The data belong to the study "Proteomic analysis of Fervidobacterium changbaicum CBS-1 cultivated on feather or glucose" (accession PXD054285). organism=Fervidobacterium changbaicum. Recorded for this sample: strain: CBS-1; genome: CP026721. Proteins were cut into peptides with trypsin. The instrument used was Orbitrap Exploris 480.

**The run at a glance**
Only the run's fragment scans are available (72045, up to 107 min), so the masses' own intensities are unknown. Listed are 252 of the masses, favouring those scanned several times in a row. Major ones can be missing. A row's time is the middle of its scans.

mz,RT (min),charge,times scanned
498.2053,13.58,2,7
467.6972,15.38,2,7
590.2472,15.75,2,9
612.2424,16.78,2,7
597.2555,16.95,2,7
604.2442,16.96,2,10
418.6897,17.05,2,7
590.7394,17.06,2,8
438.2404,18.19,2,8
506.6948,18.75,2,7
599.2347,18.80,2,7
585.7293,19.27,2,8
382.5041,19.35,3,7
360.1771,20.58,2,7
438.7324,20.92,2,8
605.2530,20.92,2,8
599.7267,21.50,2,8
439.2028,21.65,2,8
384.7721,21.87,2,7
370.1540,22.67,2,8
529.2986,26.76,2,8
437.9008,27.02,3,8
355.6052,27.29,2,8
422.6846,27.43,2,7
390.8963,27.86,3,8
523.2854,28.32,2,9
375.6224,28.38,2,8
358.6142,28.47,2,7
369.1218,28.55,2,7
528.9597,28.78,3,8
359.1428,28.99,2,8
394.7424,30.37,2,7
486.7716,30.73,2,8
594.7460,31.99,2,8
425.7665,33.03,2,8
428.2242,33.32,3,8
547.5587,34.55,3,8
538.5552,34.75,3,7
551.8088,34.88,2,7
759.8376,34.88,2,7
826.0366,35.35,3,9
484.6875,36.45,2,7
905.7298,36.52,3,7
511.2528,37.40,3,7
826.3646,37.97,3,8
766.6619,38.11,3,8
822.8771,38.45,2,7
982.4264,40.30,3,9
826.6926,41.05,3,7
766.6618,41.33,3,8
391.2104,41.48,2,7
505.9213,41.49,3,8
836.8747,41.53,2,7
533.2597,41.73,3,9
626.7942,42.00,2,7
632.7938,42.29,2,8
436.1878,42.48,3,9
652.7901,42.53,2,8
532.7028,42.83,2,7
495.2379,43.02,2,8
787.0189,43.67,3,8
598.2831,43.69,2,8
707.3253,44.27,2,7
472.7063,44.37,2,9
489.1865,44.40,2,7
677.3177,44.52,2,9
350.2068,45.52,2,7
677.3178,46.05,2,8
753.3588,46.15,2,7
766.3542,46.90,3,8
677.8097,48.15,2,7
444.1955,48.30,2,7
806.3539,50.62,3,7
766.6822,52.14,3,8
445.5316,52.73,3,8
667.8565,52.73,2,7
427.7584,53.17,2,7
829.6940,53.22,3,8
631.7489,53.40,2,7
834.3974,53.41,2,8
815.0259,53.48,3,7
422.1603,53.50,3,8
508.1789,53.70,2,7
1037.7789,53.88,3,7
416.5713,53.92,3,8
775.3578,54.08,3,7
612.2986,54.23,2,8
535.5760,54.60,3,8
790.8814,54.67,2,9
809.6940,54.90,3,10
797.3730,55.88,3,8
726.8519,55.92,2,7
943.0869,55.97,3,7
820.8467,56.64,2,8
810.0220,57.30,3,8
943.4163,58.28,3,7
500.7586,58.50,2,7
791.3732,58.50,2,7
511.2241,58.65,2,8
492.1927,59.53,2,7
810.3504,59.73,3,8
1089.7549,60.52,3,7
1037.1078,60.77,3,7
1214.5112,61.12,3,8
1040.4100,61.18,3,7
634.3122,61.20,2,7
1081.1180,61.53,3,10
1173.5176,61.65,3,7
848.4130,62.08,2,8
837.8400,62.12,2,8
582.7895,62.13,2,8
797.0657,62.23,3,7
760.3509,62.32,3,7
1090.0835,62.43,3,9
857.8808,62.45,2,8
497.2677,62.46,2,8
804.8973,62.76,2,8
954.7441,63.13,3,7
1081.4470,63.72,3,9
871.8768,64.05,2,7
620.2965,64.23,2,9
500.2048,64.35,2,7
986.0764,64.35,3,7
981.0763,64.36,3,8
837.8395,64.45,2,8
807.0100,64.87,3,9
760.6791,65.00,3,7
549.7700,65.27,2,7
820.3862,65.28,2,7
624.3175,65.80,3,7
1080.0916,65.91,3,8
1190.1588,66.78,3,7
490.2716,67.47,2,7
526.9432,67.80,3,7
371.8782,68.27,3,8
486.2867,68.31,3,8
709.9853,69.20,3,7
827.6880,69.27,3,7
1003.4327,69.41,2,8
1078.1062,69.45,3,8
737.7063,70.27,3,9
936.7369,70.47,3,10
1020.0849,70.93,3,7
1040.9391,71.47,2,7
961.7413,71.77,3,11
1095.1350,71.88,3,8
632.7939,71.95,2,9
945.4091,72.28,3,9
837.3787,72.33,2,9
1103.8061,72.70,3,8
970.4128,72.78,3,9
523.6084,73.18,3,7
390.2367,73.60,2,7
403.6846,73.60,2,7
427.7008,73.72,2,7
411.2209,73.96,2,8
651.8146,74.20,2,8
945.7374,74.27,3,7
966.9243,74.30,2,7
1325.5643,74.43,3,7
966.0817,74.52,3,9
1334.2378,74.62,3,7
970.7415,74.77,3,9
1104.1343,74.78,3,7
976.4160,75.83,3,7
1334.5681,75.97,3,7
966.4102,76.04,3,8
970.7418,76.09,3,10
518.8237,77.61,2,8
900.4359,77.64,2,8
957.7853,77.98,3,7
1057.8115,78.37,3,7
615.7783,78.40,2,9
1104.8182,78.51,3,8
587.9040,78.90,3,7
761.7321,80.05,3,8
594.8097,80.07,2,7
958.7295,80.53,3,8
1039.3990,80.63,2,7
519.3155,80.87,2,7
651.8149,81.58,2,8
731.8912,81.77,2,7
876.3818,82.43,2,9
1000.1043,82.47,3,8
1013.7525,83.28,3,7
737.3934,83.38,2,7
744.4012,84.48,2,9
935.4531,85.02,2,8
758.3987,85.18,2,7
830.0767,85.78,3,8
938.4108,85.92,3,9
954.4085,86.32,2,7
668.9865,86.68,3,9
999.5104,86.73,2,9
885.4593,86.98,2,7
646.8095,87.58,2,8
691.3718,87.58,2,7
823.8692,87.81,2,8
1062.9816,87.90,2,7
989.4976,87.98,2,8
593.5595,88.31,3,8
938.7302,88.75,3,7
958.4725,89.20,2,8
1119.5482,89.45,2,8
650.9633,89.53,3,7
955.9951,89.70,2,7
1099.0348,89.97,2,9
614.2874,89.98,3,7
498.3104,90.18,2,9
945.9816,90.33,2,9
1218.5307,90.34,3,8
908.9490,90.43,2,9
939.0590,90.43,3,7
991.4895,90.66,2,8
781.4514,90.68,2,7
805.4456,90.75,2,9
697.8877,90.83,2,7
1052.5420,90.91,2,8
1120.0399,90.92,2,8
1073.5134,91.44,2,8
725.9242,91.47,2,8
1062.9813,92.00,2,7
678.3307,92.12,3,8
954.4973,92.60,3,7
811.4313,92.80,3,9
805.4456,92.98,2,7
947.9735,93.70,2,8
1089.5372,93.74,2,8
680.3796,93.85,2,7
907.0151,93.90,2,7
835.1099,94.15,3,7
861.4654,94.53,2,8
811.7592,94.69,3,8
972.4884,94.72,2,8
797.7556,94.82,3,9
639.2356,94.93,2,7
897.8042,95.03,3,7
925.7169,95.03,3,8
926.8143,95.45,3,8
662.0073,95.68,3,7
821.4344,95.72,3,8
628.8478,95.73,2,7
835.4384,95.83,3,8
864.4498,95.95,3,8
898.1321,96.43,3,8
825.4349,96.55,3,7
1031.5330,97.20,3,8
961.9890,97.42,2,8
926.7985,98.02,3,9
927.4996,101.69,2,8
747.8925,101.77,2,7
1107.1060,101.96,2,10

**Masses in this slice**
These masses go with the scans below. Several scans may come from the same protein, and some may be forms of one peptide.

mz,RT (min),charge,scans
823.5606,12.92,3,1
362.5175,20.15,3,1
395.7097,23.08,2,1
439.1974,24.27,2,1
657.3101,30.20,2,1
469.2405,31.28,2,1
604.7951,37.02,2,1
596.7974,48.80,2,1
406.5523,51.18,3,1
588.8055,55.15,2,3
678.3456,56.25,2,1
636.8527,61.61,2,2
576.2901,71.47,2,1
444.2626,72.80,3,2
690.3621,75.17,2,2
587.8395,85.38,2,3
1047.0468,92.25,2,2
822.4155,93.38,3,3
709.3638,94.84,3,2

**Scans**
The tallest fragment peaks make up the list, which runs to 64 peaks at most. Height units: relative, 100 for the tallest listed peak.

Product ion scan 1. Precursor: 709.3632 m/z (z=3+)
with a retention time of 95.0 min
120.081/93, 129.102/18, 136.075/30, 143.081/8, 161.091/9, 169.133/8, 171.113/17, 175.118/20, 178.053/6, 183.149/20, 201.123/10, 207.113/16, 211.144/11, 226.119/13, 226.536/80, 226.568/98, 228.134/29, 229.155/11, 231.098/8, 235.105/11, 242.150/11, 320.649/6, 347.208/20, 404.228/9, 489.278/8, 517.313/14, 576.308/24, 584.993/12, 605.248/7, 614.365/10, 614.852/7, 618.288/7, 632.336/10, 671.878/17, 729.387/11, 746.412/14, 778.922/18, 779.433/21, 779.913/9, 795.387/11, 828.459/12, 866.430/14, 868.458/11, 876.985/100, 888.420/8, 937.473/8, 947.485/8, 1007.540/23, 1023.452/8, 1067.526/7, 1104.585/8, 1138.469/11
Peak assignments: y1 175.118, y3 347.208, y4 404.228, y5 517.313, y6 632.336, y7 795.387, y8 866.430, y9 937.473, b2 242.150, b8 947.485, imm F 120.081, imm Y 136.075
Ranking:
* LQDFDKSIIEAAYDLGATR (confidence 0.99)

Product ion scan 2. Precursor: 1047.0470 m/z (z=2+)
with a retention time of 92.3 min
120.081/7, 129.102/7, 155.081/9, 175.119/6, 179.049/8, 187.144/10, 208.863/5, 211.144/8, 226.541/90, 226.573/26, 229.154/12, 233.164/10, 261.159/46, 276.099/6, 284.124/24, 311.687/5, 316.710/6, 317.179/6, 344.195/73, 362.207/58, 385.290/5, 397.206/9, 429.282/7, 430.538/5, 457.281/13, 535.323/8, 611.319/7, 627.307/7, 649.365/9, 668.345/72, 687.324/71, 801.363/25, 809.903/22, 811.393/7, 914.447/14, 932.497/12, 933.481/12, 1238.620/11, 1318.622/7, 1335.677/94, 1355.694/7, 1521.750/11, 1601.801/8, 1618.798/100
Peak assignments: y1 175.119, y6 687.324, y7 801.363, y8 914.447, y11 1238.620, y12 1335.677, y12²⁺ 668.345, y14 1521.750, y15 1618.798, y15²⁺ 809.903, b2 261.159, b3 362.207, b3-H2O 344.195, b4-H2O 457.281, a2 233.164, internal PG 155.081, internal IP 211.144, internal PGE 284.124, internal IPGE 397.206, internal PPNLL 535.323, internal PPNLLN 649.365, imm F 120.081
Ranking:
* LFTIPGEPPNLLNPPTGC[+57.0215]R (confidence 0.99)

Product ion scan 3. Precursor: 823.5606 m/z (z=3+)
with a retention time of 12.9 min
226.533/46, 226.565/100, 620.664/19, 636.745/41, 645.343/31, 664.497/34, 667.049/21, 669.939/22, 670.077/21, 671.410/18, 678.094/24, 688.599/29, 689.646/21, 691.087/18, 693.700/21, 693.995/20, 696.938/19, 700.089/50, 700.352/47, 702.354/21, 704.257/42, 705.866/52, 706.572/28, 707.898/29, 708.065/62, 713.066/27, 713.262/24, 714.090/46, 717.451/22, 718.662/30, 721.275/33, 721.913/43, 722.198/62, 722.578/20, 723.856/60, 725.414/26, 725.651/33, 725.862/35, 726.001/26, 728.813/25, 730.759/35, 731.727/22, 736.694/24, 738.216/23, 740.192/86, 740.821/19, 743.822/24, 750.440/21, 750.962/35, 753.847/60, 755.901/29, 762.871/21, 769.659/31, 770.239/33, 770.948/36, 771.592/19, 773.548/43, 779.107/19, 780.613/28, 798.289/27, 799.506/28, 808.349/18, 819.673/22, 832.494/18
Peak assignments: -
Ranking: unknown

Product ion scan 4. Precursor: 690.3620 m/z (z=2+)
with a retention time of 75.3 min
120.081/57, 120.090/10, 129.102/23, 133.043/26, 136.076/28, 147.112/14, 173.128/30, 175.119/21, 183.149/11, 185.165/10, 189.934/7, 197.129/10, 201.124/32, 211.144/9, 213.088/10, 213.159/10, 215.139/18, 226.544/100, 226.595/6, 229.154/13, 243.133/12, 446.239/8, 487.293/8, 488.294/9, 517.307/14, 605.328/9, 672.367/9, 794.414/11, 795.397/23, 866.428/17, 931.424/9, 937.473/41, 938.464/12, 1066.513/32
Compared with scan 1, this peptide measures about 746.36 Da lighter. Recurring here: scan 1's y1, y5, y7, y8 and y9. Moved by the same mass: scan 1's b8 to 201.124 (b2 here).
Peak assignments: y1 175.119, y5 517.307, y7 795.397, y8 866.428, y9 937.473, y10 1066.513, b2 201.124, a2 173.128, imm Y 136.076
Ranking:
* SIIEAAYDLGATR (confidence 0.99)

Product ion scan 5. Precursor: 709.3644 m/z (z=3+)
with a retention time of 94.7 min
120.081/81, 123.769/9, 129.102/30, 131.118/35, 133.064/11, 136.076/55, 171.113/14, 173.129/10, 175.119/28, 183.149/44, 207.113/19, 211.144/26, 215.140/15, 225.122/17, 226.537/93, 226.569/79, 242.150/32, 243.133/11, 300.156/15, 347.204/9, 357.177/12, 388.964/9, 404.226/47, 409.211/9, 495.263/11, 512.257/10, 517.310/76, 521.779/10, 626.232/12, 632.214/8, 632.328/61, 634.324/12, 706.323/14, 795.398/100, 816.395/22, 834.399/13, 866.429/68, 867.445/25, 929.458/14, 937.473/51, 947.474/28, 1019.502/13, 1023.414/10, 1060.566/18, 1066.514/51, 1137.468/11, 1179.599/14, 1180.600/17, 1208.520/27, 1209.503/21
The same precursor as scan 1 and at about the same time. The peaks in common include scan 1's b8, y1, y3, y4, y5, y7, y8 and y9.
Peak assignments: y1 175.119, y3 347.204, y4 404.226, y5 517.310, y7 795.398, y8 866.429, y9 937.473, y10 1066.514, y11 1179.599, b2 242.150, b3 357.177, b7 834.399, b8 947.474, b9 1060.566, b2-NH3 225.122, b7-H2O 816.395, b9-H2O²⁺ 521.779, internal LG 171.113, internal IE-CO 215.140, internal IE 243.133, imm F 120.081, imm Y 136.076, y11 13C 1180.600
Ranking:
* LQDFDKSIIEAAYDLGATR (confidence 0.99)

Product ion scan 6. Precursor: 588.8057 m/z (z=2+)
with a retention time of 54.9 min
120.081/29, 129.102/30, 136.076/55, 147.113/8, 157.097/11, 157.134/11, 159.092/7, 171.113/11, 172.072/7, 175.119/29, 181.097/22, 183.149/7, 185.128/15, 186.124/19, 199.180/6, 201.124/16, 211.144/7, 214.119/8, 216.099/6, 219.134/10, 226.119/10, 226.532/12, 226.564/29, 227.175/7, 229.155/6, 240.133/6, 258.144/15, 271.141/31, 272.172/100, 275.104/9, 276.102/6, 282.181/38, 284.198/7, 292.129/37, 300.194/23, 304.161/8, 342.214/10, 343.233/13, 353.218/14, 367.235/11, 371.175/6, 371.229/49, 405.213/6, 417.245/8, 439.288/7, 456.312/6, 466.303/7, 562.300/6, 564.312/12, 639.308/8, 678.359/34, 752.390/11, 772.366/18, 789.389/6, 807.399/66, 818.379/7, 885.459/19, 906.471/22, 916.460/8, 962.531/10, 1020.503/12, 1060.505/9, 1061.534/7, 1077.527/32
Peak assignments: y1 175.119, y2 304.161, y3 417.245, y4 564.312, y5 678.359, y6 807.399, y7 906.471, y8 1020.503, y9 1077.527, b2 157.097, b3 271.141, y6-H2O 789.389, y9-NH3 1060.505, a2 129.102, imm F 120.081
Ranking:
* VGNVENFIER (confidence 0.99)

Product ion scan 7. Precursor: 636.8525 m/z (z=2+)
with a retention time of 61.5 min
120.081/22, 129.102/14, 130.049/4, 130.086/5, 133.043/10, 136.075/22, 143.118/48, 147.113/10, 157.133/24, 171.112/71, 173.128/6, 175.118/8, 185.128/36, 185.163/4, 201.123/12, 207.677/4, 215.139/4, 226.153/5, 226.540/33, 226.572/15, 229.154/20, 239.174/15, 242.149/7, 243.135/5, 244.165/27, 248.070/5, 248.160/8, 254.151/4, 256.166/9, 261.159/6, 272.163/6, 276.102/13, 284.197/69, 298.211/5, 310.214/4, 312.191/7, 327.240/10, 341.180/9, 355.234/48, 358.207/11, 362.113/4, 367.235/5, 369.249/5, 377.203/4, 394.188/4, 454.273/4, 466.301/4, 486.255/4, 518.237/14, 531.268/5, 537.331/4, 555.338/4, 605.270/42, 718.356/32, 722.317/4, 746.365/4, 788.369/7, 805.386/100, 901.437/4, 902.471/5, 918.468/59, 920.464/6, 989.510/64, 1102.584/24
Peak assignments: y1 147.113, y2 244.165, y3 358.207, y4 518.237, y5 605.270, y6 718.356, y7 805.386, y8 918.468, y9 989.510, y10 1102.584, b2 171.112, b3 284.197, b4 355.234, y1-H2O 129.102, y1-NH3 130.086, y2-H2O 226.153, y3-NH3 341.180, y7-NH3 788.369, y7-H2O²⁺ 394.188, y8-NH3 901.437, y9-H2O²⁺ 486.255, a2 143.118, a4 327.240, internal IA-CO 157.133, internal LS-CO 173.128, internal IA 185.128, internal LS 201.123, internal SC[+57.0215] 248.070, internal IAL 298.211, internal SC[+57.0215]N 362.113, imm C(cam) 133.043
Ranking:
* AVIALSLSC[+57.0215]NPK (confidence 0.99)

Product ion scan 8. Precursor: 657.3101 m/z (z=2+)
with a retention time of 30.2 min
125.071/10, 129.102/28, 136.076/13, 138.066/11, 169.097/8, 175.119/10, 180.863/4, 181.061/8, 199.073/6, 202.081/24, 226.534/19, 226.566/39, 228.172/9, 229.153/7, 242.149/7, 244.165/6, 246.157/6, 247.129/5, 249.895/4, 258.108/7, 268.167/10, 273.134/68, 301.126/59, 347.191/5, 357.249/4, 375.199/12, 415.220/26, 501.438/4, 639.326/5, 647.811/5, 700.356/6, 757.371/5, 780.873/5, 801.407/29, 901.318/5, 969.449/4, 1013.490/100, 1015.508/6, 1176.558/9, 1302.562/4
Peak assignments: y1 175.119, y2 246.157, y3 375.199, y6 700.356, y7 801.407, y9 1013.490, y10 1176.558, b2 301.126, a2 273.134, imm Y 136.076
Ranking:
* HYPDTPIDEAR (confidence 0.99)

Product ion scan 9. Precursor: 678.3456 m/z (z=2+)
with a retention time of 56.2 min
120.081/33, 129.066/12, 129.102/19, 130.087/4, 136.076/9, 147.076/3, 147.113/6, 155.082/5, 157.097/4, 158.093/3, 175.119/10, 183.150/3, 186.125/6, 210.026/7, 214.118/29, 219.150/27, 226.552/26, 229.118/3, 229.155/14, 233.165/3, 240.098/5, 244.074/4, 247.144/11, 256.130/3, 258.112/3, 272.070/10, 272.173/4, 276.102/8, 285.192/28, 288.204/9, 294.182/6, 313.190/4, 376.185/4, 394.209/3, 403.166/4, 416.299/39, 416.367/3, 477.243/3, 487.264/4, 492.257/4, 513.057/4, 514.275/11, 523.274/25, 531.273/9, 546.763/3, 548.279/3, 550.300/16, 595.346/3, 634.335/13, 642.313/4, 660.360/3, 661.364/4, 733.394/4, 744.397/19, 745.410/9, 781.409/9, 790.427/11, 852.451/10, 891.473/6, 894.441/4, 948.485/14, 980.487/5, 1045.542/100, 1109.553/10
Peak assignments: y1 147.113, y2 294.182, y5 595.346, y7 781.409, y8 852.451, y10 1109.553, b2 247.144, b3 376.185, y1-H2O 129.102, y1-NH3 130.087, y10-NH3²⁺ 546.763, a2 219.150, imm F 120.081
Ranking:
* FVEQADATTVFK (confidence 0.99)

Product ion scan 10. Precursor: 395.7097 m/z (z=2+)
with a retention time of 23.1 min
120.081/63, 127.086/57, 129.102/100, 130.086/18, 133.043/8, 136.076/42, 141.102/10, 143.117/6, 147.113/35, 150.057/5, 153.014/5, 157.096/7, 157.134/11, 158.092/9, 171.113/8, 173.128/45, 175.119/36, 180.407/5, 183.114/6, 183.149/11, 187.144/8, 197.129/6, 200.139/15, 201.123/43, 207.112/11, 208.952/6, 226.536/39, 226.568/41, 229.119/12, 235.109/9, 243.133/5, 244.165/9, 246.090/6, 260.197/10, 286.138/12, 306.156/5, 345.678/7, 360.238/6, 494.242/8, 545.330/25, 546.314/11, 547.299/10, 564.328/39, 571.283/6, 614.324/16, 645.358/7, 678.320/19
Peak assignments: -
Ranking: unassigned

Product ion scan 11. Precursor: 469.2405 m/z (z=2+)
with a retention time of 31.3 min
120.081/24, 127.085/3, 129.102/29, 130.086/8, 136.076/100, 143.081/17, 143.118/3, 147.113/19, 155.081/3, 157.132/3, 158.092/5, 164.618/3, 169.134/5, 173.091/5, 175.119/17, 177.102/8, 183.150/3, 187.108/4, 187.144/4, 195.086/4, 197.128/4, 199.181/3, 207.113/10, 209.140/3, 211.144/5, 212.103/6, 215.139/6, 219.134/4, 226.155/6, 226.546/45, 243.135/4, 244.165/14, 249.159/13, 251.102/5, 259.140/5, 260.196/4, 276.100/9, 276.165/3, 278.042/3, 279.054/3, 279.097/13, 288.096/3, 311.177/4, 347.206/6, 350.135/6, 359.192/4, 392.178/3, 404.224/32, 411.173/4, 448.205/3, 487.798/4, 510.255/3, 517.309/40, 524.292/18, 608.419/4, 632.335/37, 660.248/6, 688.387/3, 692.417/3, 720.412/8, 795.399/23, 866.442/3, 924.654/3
Against scan 4, the neutral mass is about 442.24 Da lighter. Shared peaks include that scan's y1, y5, y7 and y8.
Peak assignments: y1 175.119, y2 276.165, y3 347.206, y4 404.224, y5 517.309, y6 632.335, y7 795.399, y8 866.442, b2 143.081, y1-NH3 158.092, y2-NH3 259.140, internal AT-H2O 155.081, internal AT 173.091, internal YD-CO 251.102, internal YD 279.097, internal AYD 350.135, imm Y 136.076
Ranking:
* AAYDLGATR (confidence 0.99)

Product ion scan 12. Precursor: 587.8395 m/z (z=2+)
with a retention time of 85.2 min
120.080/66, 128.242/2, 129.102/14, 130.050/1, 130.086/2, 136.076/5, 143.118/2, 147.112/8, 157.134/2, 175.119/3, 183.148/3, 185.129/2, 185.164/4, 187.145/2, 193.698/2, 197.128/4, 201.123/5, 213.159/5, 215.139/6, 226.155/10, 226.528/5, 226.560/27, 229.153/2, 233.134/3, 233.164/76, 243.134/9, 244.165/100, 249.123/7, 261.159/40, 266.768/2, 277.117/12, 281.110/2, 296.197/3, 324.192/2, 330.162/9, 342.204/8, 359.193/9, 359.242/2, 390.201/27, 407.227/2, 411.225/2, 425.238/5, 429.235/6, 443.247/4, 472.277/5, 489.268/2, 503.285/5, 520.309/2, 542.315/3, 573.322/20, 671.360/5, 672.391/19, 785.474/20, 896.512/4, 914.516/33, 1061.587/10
Peak assignments: y1 147.112, y2 244.165, y3 359.193, y4 472.277, y5 573.322, y6 672.391, y7 785.474, y8 914.516, y9 1061.587, b2 261.159, b3 390.201, b4 503.285, y1-H2O 129.102, y1-NH3 130.086, y2-H2O 226.155, y8-H2O 896.512, a2 233.164, internal LV-CO 185.164, internal TL-CO 187.145, internal TL-H2O 197.128, internal VT 201.123, internal LV 213.159, internal TL 215.139, internal EL 243.134, internal FE-CO 249.123, internal FE 277.117, internal ELV-H2O 324.192, internal TLD 330.162, internal ELV 342.204, internal VTLD 429.235, internal ELVT 443.247, internal FELV 489.268, imm F 120.080
Ranking:
* LFELVTLDPK (confidence 0.99)

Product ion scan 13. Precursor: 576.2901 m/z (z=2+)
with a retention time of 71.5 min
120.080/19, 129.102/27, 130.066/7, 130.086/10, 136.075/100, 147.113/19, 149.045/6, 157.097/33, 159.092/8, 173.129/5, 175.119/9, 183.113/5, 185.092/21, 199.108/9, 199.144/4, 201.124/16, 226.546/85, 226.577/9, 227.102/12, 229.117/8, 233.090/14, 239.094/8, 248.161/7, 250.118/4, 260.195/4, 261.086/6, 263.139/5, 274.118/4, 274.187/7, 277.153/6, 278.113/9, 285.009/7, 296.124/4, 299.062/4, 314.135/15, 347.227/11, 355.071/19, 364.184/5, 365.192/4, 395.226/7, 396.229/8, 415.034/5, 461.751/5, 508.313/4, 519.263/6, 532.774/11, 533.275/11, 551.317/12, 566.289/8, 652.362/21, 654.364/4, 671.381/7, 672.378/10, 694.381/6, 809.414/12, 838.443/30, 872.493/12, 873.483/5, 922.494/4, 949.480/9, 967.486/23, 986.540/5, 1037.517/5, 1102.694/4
Peak assignments: y1 147.113, y2 260.195, y3 347.227, y5 551.317, y6 652.362, y7 838.443, y8 967.486, y9²⁺ 532.774, b2 185.092, b3 314.135, y1-H2O 129.102, y1-NH3 130.086, y8-H2O 949.480, b3-H2O 296.124, a2 157.097, imm F 120.080, imm W 159.092, y9²⁺ 13C 533.275
Ranking:
* SPEWTGFSLK (confidence 0.99)

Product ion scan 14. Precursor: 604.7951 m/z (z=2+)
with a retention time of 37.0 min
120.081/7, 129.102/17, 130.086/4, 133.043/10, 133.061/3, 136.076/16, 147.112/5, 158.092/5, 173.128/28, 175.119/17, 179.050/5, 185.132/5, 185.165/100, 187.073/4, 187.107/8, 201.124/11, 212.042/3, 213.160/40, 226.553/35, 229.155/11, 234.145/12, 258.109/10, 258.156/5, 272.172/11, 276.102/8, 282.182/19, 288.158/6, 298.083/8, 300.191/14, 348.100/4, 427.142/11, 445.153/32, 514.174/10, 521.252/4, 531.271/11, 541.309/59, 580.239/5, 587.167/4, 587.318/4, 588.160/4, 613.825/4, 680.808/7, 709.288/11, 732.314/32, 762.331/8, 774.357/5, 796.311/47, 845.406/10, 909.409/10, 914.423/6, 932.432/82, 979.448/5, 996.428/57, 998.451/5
Peak assignments: y1 175.119, y4 580.239, y5 709.288, y6 796.311, y8 996.428, b2 213.160, b3 300.191, y1-NH3 158.092, y2-CH4SO 258.156, y6-CH4SO 732.314, y7-CH4SO 845.406, y8-CH4SO 932.432, b3-H2O 282.182, a2 185.165, internal SLS 288.158
Ranking:
* LVSLSEEEM[+15.9949]R (confidence 0.99)

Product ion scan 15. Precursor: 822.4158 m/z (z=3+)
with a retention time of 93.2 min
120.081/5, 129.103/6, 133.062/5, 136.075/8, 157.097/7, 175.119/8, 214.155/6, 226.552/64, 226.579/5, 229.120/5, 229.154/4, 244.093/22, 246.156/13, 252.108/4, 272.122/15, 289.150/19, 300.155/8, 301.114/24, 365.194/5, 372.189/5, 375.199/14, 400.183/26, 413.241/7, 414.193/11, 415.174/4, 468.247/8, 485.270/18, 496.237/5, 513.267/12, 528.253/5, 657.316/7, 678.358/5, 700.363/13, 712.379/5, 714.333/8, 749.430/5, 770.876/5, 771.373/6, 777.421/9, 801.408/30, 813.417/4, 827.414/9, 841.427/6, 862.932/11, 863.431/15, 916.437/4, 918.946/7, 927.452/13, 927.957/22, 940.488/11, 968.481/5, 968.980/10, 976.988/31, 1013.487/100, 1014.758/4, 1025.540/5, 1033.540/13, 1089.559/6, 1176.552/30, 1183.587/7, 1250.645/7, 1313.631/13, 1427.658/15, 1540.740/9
Against scan 8, this peptide measures about 1151.62 Da heavier. The peaks in common include that scan's y1, y2, y3, y6, y7, y9 and y10.
Peak assignments: y1 175.119, y2 246.156, y3 375.199, y6 700.363, y7 801.408, y8 916.437, y9 1013.487, y10 1176.552, y11²⁺ 657.316, y12 1427.658, y12²⁺ 714.333, y13 1540.740, y13²⁺ 770.876, y14²⁺ 827.414, y15²⁺ 862.932, y16²⁺ 927.452, y17²⁺ 976.988, y18²⁺ 1033.540, y21²⁺ 1183.587, b2 157.097, b3 272.122, b4 400.183, b5 513.267, y16-NH3²⁺ 918.946, y17-NH3²⁺ 968.481, b5-NH3 496.237, a2 129.103, a4 372.189, a5 485.270, internal VE 229.120, internal DQ 244.093, internal NH 252.108, internal VEA 300.155, internal GDQ 301.114, internal LNH 365.194, internal IVEA 413.241, internal NHY 415.174, internal LNHY 528.253, imm Y 136.075, y13²⁺ 13C 771.373, y15²⁺ 13C 863.431, y16²⁺ 13C 927.957, y17-NH3²⁺ 13C 968.980
Ranking:
* VGDQIVEAILNHYPDTPIDEAR (confidence 0.99)

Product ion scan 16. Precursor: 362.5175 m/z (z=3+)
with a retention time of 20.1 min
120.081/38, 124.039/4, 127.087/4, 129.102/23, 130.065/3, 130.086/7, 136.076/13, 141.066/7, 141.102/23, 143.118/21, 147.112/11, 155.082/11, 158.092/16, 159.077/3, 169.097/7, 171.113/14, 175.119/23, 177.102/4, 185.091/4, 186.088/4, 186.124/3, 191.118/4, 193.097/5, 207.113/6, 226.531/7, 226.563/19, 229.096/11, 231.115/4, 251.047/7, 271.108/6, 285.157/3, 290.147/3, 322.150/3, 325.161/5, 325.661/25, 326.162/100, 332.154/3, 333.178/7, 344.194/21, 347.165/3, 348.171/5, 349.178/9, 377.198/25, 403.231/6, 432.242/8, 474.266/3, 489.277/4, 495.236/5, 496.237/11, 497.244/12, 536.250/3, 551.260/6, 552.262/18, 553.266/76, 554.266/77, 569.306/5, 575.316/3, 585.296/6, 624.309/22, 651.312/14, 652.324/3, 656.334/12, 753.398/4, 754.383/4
Peak assignments: y1 147.112, y3 333.178, y4 432.242, y5 569.306, y5²⁺ 285.157, y6 656.334, y7 753.398, y7²⁺ 377.198, b2 186.088, y1-H2O 129.102, y1-NH3 130.086, a2 158.092, imm F 120.081
Ranking:
* NAFPSHVGEK (confidence 0.95)

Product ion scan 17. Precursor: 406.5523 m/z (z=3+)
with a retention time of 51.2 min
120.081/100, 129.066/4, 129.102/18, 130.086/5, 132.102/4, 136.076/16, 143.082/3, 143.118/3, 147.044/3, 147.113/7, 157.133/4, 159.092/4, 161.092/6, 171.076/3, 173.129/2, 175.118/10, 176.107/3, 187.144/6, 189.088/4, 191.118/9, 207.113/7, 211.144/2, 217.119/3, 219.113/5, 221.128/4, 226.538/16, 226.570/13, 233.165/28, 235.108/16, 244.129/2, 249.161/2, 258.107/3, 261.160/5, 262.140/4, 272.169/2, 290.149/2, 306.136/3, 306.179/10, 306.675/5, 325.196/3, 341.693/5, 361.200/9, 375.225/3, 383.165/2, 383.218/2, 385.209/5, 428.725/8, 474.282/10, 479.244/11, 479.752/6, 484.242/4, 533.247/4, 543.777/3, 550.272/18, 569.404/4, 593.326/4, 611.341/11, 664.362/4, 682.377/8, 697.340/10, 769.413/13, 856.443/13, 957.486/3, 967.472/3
Peak assignments: y1 175.118, y2 361.200, y3 474.282, y4 611.341, y4²⁺ 306.179, y5 682.377, y5²⁺ 341.693, y6 769.413, y6²⁺ 385.209, y7 856.443, y7²⁺ 428.725, y8 957.486, y8²⁺ 479.244, b2 261.160, y9-H2O²⁺ 543.777, a2 233.165, internal TS-CO 161.092, internal TS-H2O 171.076, internal TS 189.088, internal SSAH 383.165, imm F 120.081, imm W 159.092
Ranking:
* LFTSSAHIWR (confidence 0.99)

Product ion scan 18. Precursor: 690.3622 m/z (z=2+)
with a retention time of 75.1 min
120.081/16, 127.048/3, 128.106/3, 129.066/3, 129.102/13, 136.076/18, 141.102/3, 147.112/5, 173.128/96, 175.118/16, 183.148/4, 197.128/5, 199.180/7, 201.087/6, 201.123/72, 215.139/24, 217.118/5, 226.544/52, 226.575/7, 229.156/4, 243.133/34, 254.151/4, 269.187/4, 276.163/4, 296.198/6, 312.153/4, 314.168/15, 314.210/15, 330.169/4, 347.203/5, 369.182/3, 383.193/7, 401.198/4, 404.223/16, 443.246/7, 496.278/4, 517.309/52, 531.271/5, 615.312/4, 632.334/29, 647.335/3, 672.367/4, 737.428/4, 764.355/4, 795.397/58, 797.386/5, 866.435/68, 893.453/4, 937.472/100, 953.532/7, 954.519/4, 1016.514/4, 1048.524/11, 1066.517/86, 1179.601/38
The same precursor as scan 4 and at about the same time. Recurring here: scan 4's b2, y1, y5, y7, y8, y9 and y10.
Peak assignments: y1 175.118, y2 276.163, y3 347.203, y4 404.223, y5 517.309, y6 632.334, y7 795.397, y8 866.435, y9 937.472, y10 1066.517, y11 1179.601, b2 201.123, b3 314.210, b4 443.246, y6-NH3 615.312, b3-H2O 296.198, b5-H2O 496.278, a2 173.128, internal GA 129.066, internal EA 201.087, internal IE-CO 215.139, internal IE 243.133, internal IEA 314.168, imm Y 136.076
Ranking:
* SIIEAAYDLGATR (confidence 0.99)

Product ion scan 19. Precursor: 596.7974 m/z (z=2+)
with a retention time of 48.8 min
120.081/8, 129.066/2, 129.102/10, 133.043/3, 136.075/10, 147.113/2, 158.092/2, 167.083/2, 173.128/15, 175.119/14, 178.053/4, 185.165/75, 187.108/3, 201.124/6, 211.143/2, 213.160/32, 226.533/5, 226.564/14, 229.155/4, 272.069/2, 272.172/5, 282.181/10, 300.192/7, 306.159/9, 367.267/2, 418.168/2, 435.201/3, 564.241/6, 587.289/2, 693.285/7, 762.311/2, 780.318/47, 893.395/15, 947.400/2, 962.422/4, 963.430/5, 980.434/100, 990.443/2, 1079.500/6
Compared with scan 14, the neutral mass is about 16.00 Da lighter. Shared peaks include that scan's b2, b3 and y1. Shifted by that mass: that scan's y4 to 564.241, y5 to 693.285, y6 to 780.318, y8 to 980.434.
Peak assignments: y1 175.119, y2 306.159, y3 435.201, y4 564.241, y5 693.285, y6 780.318, y7 893.395, y8 980.434, y9 1079.500, b2 213.160, b3 300.192, y1-NH3 158.092, y6-H2O 762.311, y8-H2O 962.422, b3-H2O 282.181, a2 185.165, internal SL-CO 173.128, internal VS 187.108, internal SL 201.124
Ranking:
* LVSLSEEEMR (confidence 0.99)

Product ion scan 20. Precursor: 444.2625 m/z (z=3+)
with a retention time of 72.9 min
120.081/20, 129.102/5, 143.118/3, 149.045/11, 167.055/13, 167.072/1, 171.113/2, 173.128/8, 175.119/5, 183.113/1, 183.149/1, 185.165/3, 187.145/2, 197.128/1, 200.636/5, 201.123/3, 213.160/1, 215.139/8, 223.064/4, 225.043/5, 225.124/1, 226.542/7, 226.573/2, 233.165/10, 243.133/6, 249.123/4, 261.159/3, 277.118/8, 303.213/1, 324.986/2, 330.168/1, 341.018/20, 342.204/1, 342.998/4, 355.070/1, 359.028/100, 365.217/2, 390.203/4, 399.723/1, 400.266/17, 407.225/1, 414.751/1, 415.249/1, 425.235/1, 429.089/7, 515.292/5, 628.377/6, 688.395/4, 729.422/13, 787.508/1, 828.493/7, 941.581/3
Against scan 12, this peptide measures about 156.10 Da heavier. Recurring here: that scan's b2 and b3. Shifted by that mass: that scan's y1 to 303.213 (y2 here), y2 to 400.266 (y3 here), y3 to 515.292 (y4 here), y4 to 628.377 (y5 here), y5 to 729.422 (y6 here).
Peak assignments: y1 175.119, y2 303.213, y3 400.266, y3²⁺ 200.636, y4 515.292, y5 628.377, y6 729.422, y6²⁺ 365.217, y7 828.493, y7²⁺ 414.751, y8 941.581, b2 261.159, b3 390.203, a2 233.165, internal TLD 330.168, internal ELV 342.204, imm F 120.081, y7²⁺ 13C 415.249
Ranking:
* LFELVTLDPKR (confidence 0.99)

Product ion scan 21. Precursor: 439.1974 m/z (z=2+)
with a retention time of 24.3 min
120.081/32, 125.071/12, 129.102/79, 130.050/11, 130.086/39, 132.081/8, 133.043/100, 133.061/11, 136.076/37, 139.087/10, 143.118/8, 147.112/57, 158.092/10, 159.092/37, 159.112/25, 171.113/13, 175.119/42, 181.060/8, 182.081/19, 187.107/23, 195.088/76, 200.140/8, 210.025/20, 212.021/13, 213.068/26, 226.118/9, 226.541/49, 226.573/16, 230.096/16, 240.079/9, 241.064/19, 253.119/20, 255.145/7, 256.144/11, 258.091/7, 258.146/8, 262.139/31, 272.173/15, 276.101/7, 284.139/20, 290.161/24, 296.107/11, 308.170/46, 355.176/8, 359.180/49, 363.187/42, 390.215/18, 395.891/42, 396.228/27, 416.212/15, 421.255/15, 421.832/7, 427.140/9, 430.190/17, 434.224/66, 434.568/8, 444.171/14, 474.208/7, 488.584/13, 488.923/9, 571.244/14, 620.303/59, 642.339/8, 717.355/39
Peak assignments: y1 147.112, y2 262.139, y3 363.187, y4 434.224, y5 620.303, y6 717.355, y6²⁺ 359.180, b2 258.091, b3 444.171, y1-H2O 129.102, y1-NH3 130.086, y4-H2O 416.212, b2-H2O 240.079, a1 133.043, a2 230.096, precursor-H2O²⁺ 430.190, internal PWA 355.176, imm W 159.092
Ranking:
* C[+57.0215]PWATDK (confidence 0.99)

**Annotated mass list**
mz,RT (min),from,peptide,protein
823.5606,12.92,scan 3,unknown,-
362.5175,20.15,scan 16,NAFPSHVGEK,ABC transporter ATP-binding protein (A0ABX5QRT9)
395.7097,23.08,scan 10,unknown,-
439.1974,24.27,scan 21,C[+57.0215]PWATDK,ABC transporter ATP-binding protein (A0ABX5QRT9)
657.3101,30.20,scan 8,HYPDTPIDEAR,ABC transporter ATP-binding protein (A0ABX5QRT9)
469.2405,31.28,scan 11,AAYDLGATR,ABC transporter permease (A0ABX5QTG9)
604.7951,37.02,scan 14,LVSLSEEEM[+15.9949]R,ABC transporter ATP-binding protein (A0ABX5QRT9)
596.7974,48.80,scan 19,LVSLSEEEMR,ABC transporter ATP-binding protein (A0ABX5QRT9)
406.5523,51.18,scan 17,LFTSSAHIWR,ABC transporter permease (A0ABX5QTG9)
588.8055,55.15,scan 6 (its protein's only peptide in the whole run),VGNVENFIER,histidinol-phosphate transaminase (A0ABX5QS97) (rests on one peptide)
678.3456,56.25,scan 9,FVEQADATTVFK,ABC transporter ATP-binding protein (A0ABX5QRT9)
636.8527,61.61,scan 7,AVIALSLSC[+57.0215]NPK,ABC transporter ATP-binding protein (A0ABX5QRT9)
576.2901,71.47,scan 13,SPEWTGFSLK,ABC transporter permease (A0ABX5QTG9)
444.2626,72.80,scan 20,LFELVTLDPKR,ABC transporter ATP-binding protein (A0ABX5QRT9)
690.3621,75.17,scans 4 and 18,SIIEAAYDLGATR,ABC transporter permease (A0ABX5QTG9)
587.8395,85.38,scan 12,LFELVTLDPK,ABC transporter ATP-binding protein (A0ABX5QRT9)
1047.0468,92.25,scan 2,LFTIPGEPPNLLNPPTGC[+57.0215]R,ABC transporter ATP-binding protein (A0ABX5QRT9)
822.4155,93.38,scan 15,VGDQIVEAILNHYPDTPIDEAR,ABC transporter ATP-binding protein (A0ABX5QRT9)
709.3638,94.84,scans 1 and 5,LQDFDKSIIEAAYDLGATR,ABC transporter permease (A0ABX5QTG9)

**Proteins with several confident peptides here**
- Scans 1, 4, 5, 11, 13, 17 and 18: 5 peptides of ABC transporter permease (CBS1_08985, A0ABX5QTG9). These scans cover residues 35-44, 49-58 and 151-169 of its 256 residues.
- Scans 2, 7, 8, 9, 12, 14, 15, 16, 19, 20 and 21: 10 peptides of ABC transporter ATP-binding protein (CBS1_04825, A0ABX5QRT9). These scans cover residues 79-88, 112-133, 139-149, 165-176, 235-246, 258-267, 270-288 and 293-299 of its 333 residues.